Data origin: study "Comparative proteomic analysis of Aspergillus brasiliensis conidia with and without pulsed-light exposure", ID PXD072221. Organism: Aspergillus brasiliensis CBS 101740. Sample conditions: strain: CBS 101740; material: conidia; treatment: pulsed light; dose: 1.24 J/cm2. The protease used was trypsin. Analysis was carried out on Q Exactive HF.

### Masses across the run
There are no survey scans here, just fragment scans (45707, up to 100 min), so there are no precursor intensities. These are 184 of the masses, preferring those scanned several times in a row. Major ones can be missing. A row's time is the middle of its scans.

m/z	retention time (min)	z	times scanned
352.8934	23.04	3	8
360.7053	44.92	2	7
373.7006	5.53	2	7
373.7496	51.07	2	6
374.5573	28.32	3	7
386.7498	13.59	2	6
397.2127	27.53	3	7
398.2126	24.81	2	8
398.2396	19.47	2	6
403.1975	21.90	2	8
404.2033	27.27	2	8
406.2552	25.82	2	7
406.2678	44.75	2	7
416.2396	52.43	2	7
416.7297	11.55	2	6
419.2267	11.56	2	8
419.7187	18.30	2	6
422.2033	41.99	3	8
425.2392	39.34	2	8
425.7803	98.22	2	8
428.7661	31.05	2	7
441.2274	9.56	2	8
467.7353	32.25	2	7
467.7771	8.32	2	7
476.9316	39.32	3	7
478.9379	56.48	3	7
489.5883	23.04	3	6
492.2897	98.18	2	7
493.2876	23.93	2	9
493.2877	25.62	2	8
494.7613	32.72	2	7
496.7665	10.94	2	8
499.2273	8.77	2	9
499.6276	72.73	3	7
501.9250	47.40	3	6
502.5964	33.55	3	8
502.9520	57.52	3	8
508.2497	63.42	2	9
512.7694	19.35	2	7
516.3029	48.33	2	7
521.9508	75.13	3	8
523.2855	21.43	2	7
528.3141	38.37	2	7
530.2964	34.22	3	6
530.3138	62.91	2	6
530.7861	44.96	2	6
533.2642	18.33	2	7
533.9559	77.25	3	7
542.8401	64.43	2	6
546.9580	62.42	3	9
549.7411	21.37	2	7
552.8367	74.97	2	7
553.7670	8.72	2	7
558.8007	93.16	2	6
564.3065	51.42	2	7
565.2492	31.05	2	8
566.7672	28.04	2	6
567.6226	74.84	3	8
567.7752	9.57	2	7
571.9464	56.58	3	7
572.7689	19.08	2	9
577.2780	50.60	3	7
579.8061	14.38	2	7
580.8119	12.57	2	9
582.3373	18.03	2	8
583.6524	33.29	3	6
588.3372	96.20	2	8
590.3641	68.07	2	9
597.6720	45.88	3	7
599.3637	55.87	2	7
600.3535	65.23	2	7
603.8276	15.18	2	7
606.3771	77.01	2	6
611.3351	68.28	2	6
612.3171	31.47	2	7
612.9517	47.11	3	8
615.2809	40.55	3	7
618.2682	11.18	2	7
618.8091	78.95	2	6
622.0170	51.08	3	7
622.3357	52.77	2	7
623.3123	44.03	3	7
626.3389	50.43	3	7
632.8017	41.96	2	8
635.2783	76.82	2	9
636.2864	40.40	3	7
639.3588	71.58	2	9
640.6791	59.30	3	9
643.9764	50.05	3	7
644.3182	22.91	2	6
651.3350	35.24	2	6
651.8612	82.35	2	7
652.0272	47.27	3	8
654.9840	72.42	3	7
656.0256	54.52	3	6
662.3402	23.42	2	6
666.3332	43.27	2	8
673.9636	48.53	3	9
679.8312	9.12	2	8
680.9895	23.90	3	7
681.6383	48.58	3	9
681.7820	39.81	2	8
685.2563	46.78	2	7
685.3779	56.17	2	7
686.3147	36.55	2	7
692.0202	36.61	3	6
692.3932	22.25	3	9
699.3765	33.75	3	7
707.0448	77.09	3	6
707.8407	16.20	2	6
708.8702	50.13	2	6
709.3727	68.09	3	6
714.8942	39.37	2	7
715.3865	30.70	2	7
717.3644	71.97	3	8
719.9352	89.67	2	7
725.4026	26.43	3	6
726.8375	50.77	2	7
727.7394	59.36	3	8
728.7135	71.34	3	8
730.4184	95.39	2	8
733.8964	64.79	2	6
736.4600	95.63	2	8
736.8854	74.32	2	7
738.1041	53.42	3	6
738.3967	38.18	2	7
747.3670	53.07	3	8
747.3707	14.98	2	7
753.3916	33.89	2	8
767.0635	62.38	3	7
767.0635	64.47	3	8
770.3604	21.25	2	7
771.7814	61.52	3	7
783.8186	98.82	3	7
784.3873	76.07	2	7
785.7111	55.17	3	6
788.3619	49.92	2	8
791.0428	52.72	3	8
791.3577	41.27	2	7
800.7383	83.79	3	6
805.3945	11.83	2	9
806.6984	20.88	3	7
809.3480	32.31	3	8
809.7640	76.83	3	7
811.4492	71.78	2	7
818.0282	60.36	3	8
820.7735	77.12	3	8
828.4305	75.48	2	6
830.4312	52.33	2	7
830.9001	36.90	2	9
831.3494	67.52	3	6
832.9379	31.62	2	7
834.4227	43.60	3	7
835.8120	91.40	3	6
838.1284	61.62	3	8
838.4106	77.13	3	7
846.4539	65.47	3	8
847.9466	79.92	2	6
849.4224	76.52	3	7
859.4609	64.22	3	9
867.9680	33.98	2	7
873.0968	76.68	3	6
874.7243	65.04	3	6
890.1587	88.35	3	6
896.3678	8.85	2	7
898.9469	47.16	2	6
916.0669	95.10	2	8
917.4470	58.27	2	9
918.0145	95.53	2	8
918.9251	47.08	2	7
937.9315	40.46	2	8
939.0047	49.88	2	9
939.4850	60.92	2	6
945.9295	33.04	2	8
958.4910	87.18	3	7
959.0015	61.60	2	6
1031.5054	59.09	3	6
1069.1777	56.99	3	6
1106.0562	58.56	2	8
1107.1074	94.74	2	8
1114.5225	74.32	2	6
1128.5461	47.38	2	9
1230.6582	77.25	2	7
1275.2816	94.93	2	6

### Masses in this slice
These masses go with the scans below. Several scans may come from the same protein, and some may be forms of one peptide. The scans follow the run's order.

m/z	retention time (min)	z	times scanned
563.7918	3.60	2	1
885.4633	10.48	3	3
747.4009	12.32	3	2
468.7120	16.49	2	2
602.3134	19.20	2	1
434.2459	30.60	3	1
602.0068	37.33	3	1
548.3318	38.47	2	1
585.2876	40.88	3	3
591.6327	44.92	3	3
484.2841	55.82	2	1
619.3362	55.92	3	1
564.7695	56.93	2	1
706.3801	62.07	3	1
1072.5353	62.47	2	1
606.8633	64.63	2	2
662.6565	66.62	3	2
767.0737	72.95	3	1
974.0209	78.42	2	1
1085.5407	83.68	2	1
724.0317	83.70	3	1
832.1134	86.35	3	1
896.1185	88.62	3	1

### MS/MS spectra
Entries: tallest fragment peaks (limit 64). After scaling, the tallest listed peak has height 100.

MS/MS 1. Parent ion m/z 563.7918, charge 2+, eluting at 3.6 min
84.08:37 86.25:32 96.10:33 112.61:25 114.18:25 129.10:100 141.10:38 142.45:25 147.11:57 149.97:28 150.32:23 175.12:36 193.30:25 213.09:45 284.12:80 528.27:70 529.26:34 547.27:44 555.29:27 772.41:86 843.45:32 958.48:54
Potential peptides:
1) APDAPKPSSEK, probability 99%
Interpreted peaks:
ion	m/z
y(1)-H2O	129.10
y(7)	772.41
b(3)	284.12
y(10)++	528.27
y(1)	147.11
y(9)	958.48
PD internal	213.09
y(5)	547.27
a(2)	141.10
imm K-NH3	84.08
y(5)-H2O	529.26
y(8)	843.45

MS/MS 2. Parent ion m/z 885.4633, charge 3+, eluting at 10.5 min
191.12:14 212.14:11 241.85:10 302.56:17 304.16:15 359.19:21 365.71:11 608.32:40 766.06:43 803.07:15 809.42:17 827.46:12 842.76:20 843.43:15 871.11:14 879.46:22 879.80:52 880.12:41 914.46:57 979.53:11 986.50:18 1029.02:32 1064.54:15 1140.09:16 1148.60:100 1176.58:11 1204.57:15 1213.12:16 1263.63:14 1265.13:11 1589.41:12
Potential peptides:
1) KTEPAATKPLASEDTKPSVGGREER, probability 90%
Interpreted peaks:
ion	m/z
y(22)++	1148.60
y(17)++	914.46
parent-NH3+++	879.80
y(22)+++	766.06
y(11)++	608.32
y(19)++	1029.02
parent-H2O+++	879.46
b(3)	359.19
y(24)+++	842.76
y(9)	986.50
y(23)++	1213.12
y(22)-NH3++	1140.09
y(20)++	1064.54
y(2)	304.16
y(24)++	1263.63
b(8)	827.46
b(2)-H2O	212.14

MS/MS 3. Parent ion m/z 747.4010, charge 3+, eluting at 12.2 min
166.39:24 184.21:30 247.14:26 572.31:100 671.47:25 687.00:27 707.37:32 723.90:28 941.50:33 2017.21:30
Relative to scan 2, this peptide measures about 414.19 Da lighter. Moved by the same mass, divided by the ion's charge: scan 2's y(9) to 572.31 (y(6) here), y(17)++ to 707.37 (y(14)++ here), y(22)++ to 941.50 (y(19)++ here).
Potential peptides:
1) KTEPAATKPLASEDTKPSVGGR, probability 60%
Interpreted peaks:
ion	m/z
y(6)	572.31
y(19)++	941.50
y(14)++	707.37

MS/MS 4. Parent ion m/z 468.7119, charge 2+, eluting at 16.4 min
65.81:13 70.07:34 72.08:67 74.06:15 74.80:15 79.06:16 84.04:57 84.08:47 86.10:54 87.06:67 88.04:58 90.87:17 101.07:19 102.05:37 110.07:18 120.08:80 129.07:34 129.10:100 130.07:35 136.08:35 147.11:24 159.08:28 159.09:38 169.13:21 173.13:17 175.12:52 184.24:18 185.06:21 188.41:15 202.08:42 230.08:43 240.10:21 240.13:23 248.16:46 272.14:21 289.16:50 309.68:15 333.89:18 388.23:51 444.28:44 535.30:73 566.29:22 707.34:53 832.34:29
Potential peptides:
1) NDGDFVNR, probability 98%
Interpreted peaks:
ion	m/z
imm F	120.08
y(4)	535.30
imm V	72.08
a(1)	87.06
imm D	88.04
y(6)	707.34
y(1)	175.12
y(3)	388.23
y(2)	289.16
b(2)	230.08
a(2)	202.08
y(2)-NH3	272.14

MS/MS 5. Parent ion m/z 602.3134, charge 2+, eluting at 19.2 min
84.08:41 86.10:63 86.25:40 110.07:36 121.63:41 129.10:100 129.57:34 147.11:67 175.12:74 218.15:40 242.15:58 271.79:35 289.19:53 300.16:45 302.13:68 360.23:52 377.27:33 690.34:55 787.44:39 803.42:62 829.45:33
Potential peptides:
1) VSDVIEQSGAAK, probability 99%
Interpreted peaks:
ion	m/z
y(1)-H2O	129.10
b(3)	302.13
y(1)	147.11
imm L/I	86.10
y(8)	803.42
y(7)	690.34
y(3)	289.19
imm K-NH3	84.08
y(2)	218.15

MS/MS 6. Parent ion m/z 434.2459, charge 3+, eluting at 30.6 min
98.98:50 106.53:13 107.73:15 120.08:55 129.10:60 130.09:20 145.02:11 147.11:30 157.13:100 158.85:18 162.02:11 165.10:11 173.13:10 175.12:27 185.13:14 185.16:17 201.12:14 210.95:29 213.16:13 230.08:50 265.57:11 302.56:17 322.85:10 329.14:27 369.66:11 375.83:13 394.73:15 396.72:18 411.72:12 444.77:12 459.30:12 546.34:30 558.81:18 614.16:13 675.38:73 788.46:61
Potential peptides:
1) ALNDVIESGKVR, probability 99%
Interpreted peaks:
ion	m/z
a(2)	157.13
y(6)	675.38
y(7)	788.46
y(5)	546.34
y(1)	175.12
NDV internal	329.14
y(10)++	558.81
y(7)++	394.73
b(2)	185.13
y(4)	459.30

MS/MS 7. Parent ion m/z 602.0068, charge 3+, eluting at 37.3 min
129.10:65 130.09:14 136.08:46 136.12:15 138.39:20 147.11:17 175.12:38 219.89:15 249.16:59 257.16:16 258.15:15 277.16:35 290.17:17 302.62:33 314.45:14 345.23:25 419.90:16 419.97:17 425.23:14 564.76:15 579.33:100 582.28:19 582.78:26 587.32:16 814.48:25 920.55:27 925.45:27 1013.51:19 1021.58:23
Potential peptides:
1) VKQGQEITEVLPHGLR, probability 90%
Interpreted peaks:
ion	m/z
y(5)	579.33
y(1)	175.12
y(8)	920.55
y(3)	345.23
y(9)	1021.58
b(9)	1013.51
y(5)++	290.17

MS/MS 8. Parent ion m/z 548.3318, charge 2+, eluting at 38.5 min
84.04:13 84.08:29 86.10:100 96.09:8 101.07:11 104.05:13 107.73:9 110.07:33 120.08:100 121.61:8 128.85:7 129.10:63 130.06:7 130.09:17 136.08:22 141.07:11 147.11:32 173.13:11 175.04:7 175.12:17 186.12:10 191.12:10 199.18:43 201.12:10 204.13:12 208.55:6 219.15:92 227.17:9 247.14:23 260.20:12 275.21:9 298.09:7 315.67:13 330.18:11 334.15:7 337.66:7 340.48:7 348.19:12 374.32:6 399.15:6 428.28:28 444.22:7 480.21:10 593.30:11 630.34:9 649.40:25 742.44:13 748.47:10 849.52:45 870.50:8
Potential peptides:
1) FVTVGFGIKK, probability 99%
Interpreted peaks:
ion	m/z
imm F	120.08
imm L/I	86.10
a(2)	219.15
y(1)-H2O	129.10
y(8)	849.52
y(1)	147.11
imm K-NH3	84.08
y(4)-NH3	428.28
y(6)	649.40
b(2)	247.14
y(1)-NH3	130.09
b(3)	348.19
b(3)-H2O	330.18
VT-CO internal	173.13
VT internal	201.12
y(7)	748.47
y(2)	275.21

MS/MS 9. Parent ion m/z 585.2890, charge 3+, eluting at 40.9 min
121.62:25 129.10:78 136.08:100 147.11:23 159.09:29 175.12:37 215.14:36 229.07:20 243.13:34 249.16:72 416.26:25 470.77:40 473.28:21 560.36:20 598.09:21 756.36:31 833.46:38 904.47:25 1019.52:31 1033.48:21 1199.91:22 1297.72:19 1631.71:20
Potential peptides:
1) LESGNFSWGSEGISRK, probability 90%
Interpreted peaks:
ion	m/z
y(1)-H2O	129.10
a(2)	215.14
b(2)	243.13
y(14)++	756.36
y(9)	1019.52
imm W	159.09
y(1)	147.11
y(5)	560.36

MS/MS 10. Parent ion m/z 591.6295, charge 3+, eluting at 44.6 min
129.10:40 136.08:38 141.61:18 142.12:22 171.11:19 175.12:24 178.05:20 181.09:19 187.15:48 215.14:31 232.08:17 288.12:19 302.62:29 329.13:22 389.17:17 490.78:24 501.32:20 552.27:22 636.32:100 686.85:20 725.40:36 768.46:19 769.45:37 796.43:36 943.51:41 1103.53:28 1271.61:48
Potential peptides:
1) ITDATPAC[+57.0215]FASHVNLR, probability 99%
Interpreted peaks:
ion	m/z
y(11)++	636.32
y(11)	1271.61
a(2)	187.15
y(8)	943.51
y(7)	796.43
y(6)	725.40
b(2)	215.14
y(9)	1103.53
y(1)	175.12
y(9)++	552.27
PAC[+57.0215] internal	329.13
y(4)	501.32
y(12)++	686.85
TDA internal	288.12
TDAT internal	389.17
AC[+57.0215] internal	232.08

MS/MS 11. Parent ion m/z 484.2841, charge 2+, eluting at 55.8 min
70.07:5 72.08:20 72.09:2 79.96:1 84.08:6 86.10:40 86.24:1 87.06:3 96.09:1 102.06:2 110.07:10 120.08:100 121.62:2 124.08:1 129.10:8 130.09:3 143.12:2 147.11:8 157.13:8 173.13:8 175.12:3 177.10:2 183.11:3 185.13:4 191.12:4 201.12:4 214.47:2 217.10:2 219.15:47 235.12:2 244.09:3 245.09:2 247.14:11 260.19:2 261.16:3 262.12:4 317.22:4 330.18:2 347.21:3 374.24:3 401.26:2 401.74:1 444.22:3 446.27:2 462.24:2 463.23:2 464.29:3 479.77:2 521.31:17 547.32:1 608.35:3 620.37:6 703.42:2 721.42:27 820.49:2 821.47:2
Compared with scan 8, this peptide measures about 128.10 Da lighter. The peaks in common include scan 8's b(2) and y(1). Shifted by that mass: that scan's y(6) to 521.31 (y(5) here), y(7) to 620.37 (y(6) here), y(8) to 721.42 (y(7) here).
Potential peptides:
1) FVTVGFGIK, probability 99%
Interpreted peaks:
ion	m/z
imm F	120.08
a(2)	219.15
imm L/I	86.10
y(7)	721.42
imm V	72.08
y(5)	521.31
b(2)	247.14
y(1)	147.11
VT-CO internal	173.13
y(1)-H2O	129.10
imm K-NH3	84.08
y(6)	620.37
VT internal	201.12
y(3)	317.22
GFG internal	262.12
y(1)-NH3	130.09
y(4)	464.29
y(5)++	261.16
VT-H2O internal	183.11
y(7)-H2O	703.42
y(8)	820.49
b(3)-H2O	330.18
y(2)	260.19
y(4)-H2O	446.27
y(8)-H2O++	401.74

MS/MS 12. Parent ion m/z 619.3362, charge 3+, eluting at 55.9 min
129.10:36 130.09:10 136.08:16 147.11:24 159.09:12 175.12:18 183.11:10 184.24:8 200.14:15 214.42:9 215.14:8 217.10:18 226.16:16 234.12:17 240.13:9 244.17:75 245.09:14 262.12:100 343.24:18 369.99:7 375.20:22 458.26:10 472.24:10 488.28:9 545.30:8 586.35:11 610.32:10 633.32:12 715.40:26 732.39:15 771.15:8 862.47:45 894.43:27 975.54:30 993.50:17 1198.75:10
Potential peptides: unknown

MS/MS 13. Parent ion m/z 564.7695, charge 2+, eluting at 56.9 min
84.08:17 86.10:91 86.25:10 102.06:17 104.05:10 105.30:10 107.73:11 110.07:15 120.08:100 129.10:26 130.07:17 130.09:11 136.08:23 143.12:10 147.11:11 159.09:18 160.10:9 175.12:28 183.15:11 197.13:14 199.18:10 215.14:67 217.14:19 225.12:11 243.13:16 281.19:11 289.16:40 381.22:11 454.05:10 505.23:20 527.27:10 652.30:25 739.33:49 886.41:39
Potential peptides:
1) ELFSFTDNR, probability 99%
Interpreted peaks:
ion	m/z
imm F	120.08
imm L/I	86.10
a(2)	215.14
y(6)	739.33
y(2)	289.16
y(7)	886.41
y(1)	175.12
y(5)	652.30
y(4)	505.23
a(1)	102.06
b(2)	243.13
b(2)-H2O	225.12

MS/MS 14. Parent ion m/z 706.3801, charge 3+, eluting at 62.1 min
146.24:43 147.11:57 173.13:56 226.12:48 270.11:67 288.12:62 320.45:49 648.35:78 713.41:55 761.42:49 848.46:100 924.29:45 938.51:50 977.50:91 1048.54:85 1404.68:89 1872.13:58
Potential peptides:
1) ADTVVKVPQMAESITEGTLK, probability 90%
Interpreted peaks:
ion	m/z
y(8)	848.46
y(9)	977.50
y(13)	1404.68
y(10)	1048.54
y(6)	648.35
b(3)-H2O	270.11
b(3)	288.12
y(1)	147.11
b(7)	713.41
b(9)	938.51
y(7)	761.42
PQ internal	226.12

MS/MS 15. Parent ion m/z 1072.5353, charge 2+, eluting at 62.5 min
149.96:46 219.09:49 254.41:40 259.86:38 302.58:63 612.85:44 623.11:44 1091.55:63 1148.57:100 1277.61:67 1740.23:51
Potential peptides:
1) DVPAVNASIEGPNGGDTIVYR, probability 60%
Interpreted peaks:
ion	m/z
y(11)	1148.57
y(12)	1277.61
y(10)	1091.55

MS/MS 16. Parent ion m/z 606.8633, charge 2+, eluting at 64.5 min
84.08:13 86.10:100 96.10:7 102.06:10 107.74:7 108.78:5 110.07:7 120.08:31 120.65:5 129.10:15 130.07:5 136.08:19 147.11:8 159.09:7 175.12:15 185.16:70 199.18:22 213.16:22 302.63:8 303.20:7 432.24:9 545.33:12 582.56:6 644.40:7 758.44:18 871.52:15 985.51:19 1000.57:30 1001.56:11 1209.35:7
Potential peptides:
1) LVELNVLEGVK, probability 99%
Interpreted peaks:
ion	m/z
imm L/I	86.10
a(2)	185.16
y(9)	1000.57
b(2)	213.16
y(7)	758.44
y(8)	871.52
y(1)-H2O	129.10
imm K-NH3	84.08
y(5)	545.33
imm E	102.06
y(4)	432.24
y(1)	147.11
y(6)	644.40
y(3)	303.20

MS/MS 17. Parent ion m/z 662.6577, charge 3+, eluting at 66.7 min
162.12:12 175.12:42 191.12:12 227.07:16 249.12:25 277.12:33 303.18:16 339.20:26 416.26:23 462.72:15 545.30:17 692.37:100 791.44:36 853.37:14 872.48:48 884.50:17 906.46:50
Potential peptides:
1) FEKEFDGVQDVFELQR, probability 99%
Interpreted peaks:
ion	m/z
y(5)	692.37
y(7)	906.46
y(1)	175.12
y(6)	791.44
b(2)	277.12
a(2)	249.12
y(3)	416.26
y(4)	545.30
y(2)	303.18
b(7)	853.37

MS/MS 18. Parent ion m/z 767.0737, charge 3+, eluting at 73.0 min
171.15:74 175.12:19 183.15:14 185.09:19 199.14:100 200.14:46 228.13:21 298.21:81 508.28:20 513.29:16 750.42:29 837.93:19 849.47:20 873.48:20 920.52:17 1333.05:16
Potential peptides:
1) NIANVLHAGDLSSSAVIEYAVR, probability 90%
Interpreted peaks:
ion	m/z
a(2)	200.14
y(6)	750.42
b(2)	228.13
y(4)	508.28
y(7)	849.47
y(1)	175.12
y(16)++	837.93
y(8)	920.52

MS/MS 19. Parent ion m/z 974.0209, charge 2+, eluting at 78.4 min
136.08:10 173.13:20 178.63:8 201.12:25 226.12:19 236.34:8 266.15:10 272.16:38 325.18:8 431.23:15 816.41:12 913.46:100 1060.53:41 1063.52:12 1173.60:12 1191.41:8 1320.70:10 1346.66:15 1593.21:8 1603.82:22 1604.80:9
Potential peptides: not identified

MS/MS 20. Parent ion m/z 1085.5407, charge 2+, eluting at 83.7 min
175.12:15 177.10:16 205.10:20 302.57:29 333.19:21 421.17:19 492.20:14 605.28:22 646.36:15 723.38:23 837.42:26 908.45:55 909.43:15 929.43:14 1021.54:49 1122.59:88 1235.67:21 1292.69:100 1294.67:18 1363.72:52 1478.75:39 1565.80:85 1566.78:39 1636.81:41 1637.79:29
Potential peptides:
1) GFTDLASDAGLTLANNYLASR, probability 99%
Interpreted peaks:
ion	m/z
y(12)	1292.69
y(10)	1122.59
y(15)	1565.80
y(8)	908.45
y(13)	1363.72
y(9)	1021.54
y(16)	1636.81
y(14)	1478.75
y(7)	837.42
y(6)	723.38
b(6)	605.28
y(11)	1235.67
y(3)	333.19
b(2)	205.10
b(4)	421.17
a(2)	177.10
y(1)	175.12

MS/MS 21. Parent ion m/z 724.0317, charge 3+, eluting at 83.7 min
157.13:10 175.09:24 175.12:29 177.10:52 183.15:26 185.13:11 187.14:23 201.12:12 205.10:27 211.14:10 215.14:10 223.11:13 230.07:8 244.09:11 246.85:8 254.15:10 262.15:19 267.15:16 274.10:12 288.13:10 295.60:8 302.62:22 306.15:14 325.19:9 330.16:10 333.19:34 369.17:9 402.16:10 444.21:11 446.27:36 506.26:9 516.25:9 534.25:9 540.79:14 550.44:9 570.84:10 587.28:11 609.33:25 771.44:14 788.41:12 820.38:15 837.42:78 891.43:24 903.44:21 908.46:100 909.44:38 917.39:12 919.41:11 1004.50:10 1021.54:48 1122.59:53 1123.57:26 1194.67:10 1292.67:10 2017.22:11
Same neutral mass as scan 20, at another charge and at about the same time. Shared peaks include that scan's b(2), y(1), y(3), y(7), y(8), y(9) and y(10).
Potential peptides:
1) GFTDLASDAGLTLANNYLASR, probability 99%
Interpreted peaks:
ion	m/z
y(8)	908.46
y(7)	837.42
y(10)	1122.59
a(2)	177.10
y(9)	1021.54
y(4)	446.27
y(3)	333.19
y(1)	175.12
b(2)	205.10
y(5)	609.33
y(8)-NH3	891.43
LT-CO internal	187.14
y(2)	262.15
y(7)-NH3	820.38
b(3)	306.15
b(10)-H2O	917.39
ASD internal	274.10
b(6)-H2O	587.28
DAG internal	244.09
LA internal	185.13
b(3)-H2O	288.13
LT internal	215.14
LA-CO internal	157.13
y(9)-NH3	1004.50
TDL internal	330.16
b(5)-H2O	516.25
b(5)	534.25
a(5)	506.26

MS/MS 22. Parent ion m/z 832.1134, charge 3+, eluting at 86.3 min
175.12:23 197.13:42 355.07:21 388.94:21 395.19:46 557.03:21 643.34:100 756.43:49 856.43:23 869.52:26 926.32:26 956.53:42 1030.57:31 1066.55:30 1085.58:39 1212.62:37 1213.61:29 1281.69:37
Potential peptides:
1) IAGLEVQAPDAFPVESLIPEELR via the M+1 peak, probability 85%
Interpreted peaks:
ion	m/z
y(5)	643.34
y(6)	756.43
y(8)	956.53
PV internal	197.13
y(9)	1085.58
y(11)	1281.69
b(12)	1212.62
y(7)	869.52
y(1)	175.12
y(15)++	856.43

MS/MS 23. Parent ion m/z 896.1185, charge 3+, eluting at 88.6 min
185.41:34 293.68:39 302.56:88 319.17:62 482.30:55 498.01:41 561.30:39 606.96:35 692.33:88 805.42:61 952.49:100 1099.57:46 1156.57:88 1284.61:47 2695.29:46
Potential peptides:
1) TALTILSQATADSEQGFFLMIEGSR, probability 90%
Interpreted peaks:
ion	m/z
y(8)	952.49
y(6)	692.33
y(10)	1156.57
y(3)	319.17
y(7)	805.42
b(5)-H2O	482.30
y(24)-NH3++	1284.61
y(9)	1099.57
y(5)	561.30

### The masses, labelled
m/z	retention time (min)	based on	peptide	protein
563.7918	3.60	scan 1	APDAPKPSSEK	dihydrolipoyllysine-residue succinyltransferase (A0A1L9V3A7)
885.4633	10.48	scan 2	KTEPAATKPLASEDTKPSVGGREER	dihydrolipoyllysine-residue succinyltransferase (A0A1L9V3A7)
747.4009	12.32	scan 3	KTEPAATKPLASEDTKPSVGGR (uncertain)	dihydrolipoyllysine-residue succinyltransferase (A0A1L9V3A7), if the peptide is right
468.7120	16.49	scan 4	NDGDFVNR	NADP-dependent oxidoreductase domain-containing protein (A0A1L9UHC3)
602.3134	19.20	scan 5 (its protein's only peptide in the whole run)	VSDVIEQSGAAK	Peptide hydrolase (A0A1L9UYU7) (rests on one peptide)
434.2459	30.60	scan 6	ALNDVIESGKVR	NADP-dependent oxidoreductase domain-containing protein (A0A1L9UHC3)
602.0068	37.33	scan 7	VKQGQEITEVLPHGLR	FAD/NAD(P)-binding domain-containing protein (A0A1L9UHM4)
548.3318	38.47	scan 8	FVTVGFGIKK	Elongation factor 1-beta (A0A1L9UQJ0)
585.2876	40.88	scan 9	LESGNFSWGSEGISRK	40S ribosomal protein S8 (A0A1L9UTP4)
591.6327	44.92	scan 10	ITDATPAC[+57.0215]FASHVNLR	Alkaline phosphatase (A0A1L9UM83)
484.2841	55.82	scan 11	FVTVGFGIK	Elongation factor 1-beta (A0A1L9UQJ0)
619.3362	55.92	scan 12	unknown	-
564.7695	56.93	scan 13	ELFSFTDNR	DUF1348 domain protein (A0A1L9UE67)
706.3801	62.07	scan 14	ADTVVKVPQMAESITEGTLK	dihydrolipoyllysine-residue succinyltransferase (A0A1L9V3A7)
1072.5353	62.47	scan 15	DVPAVNASIEGPNGGDTIVYR (uncertain)	dihydrolipoyllysine-residue succinyltransferase (A0A1L9V3A7), if the peptide is right
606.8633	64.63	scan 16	LVELNVLEGVK	Carbonic anhydrase (A0A1L9UD93)
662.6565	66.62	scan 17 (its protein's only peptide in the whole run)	FEKEFDGVQDVFELQR	Cytochrome c oxidase subunit 6, mitochondrial (A0A1L9UVZ7) (rests on one peptide)
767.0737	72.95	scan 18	NIANVLHAGDLSSSAVIEYAVR	Carbonic anhydrase (A0A1L9UD93)
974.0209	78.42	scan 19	unknown	-
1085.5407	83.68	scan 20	GFTDLASDAGLTLANNYLASR	Elongation factor 1-beta (A0A1L9UQJ0)
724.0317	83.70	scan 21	GFTDLASDAGLTLANNYLASR	Elongation factor 1-beta (A0A1L9UQJ0)
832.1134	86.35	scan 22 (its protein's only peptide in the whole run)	IAGLEVQAPDAFPVESLIPEELR via the M+1 peak	Homoserine dehydrogenase (A0A1L9UWJ4) (rests on one peptide)
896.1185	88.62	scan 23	TALTILSQATADSEQGFFLMIEGSR	Alkaline phosphatase (A0A1L9UM83)

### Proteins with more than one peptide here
- Scans 1, 2 and 14: 3 peptides of dihydrolipoyllysine-residue succinyltransferase (ASPBRDRAFT_114959, A0A1L9V3A7). These scans cover residues 79-98, 190-200 and 211-235 of its 466 residues. Scans 3 and 15 may belong here too.
- Scans 4 and 6: 2 peptides of NADP-dependent oxidoreductase domain-containing protein (ASPBRDRAFT_600124, A0A1L9UHC3). These scans cover residues 113-120 and 163-174 of its 348 residues.
- Scans 8, 11, 20 and 21: 3 peptides of Elongation factor 1-beta (ASPBRDRAFT_120976, A0A1L9UQJ0). These scans cover residues 2-22 and 178-187 of its 304 residues.
- Scans 10 and 23: 2 peptides of Alkaline phosphatase (ASPBRDRAFT_195460, A0A1L9UM83). These scans cover residues 195-210 and 319-343 of its 595 residues.
- Scans 16 and 18: 2 peptides of Carbonic anhydrase (ASPBRDRAFT_131418, A0A1L9UD93). These scans cover residues 130-151 and 211-221 of its 275 residues.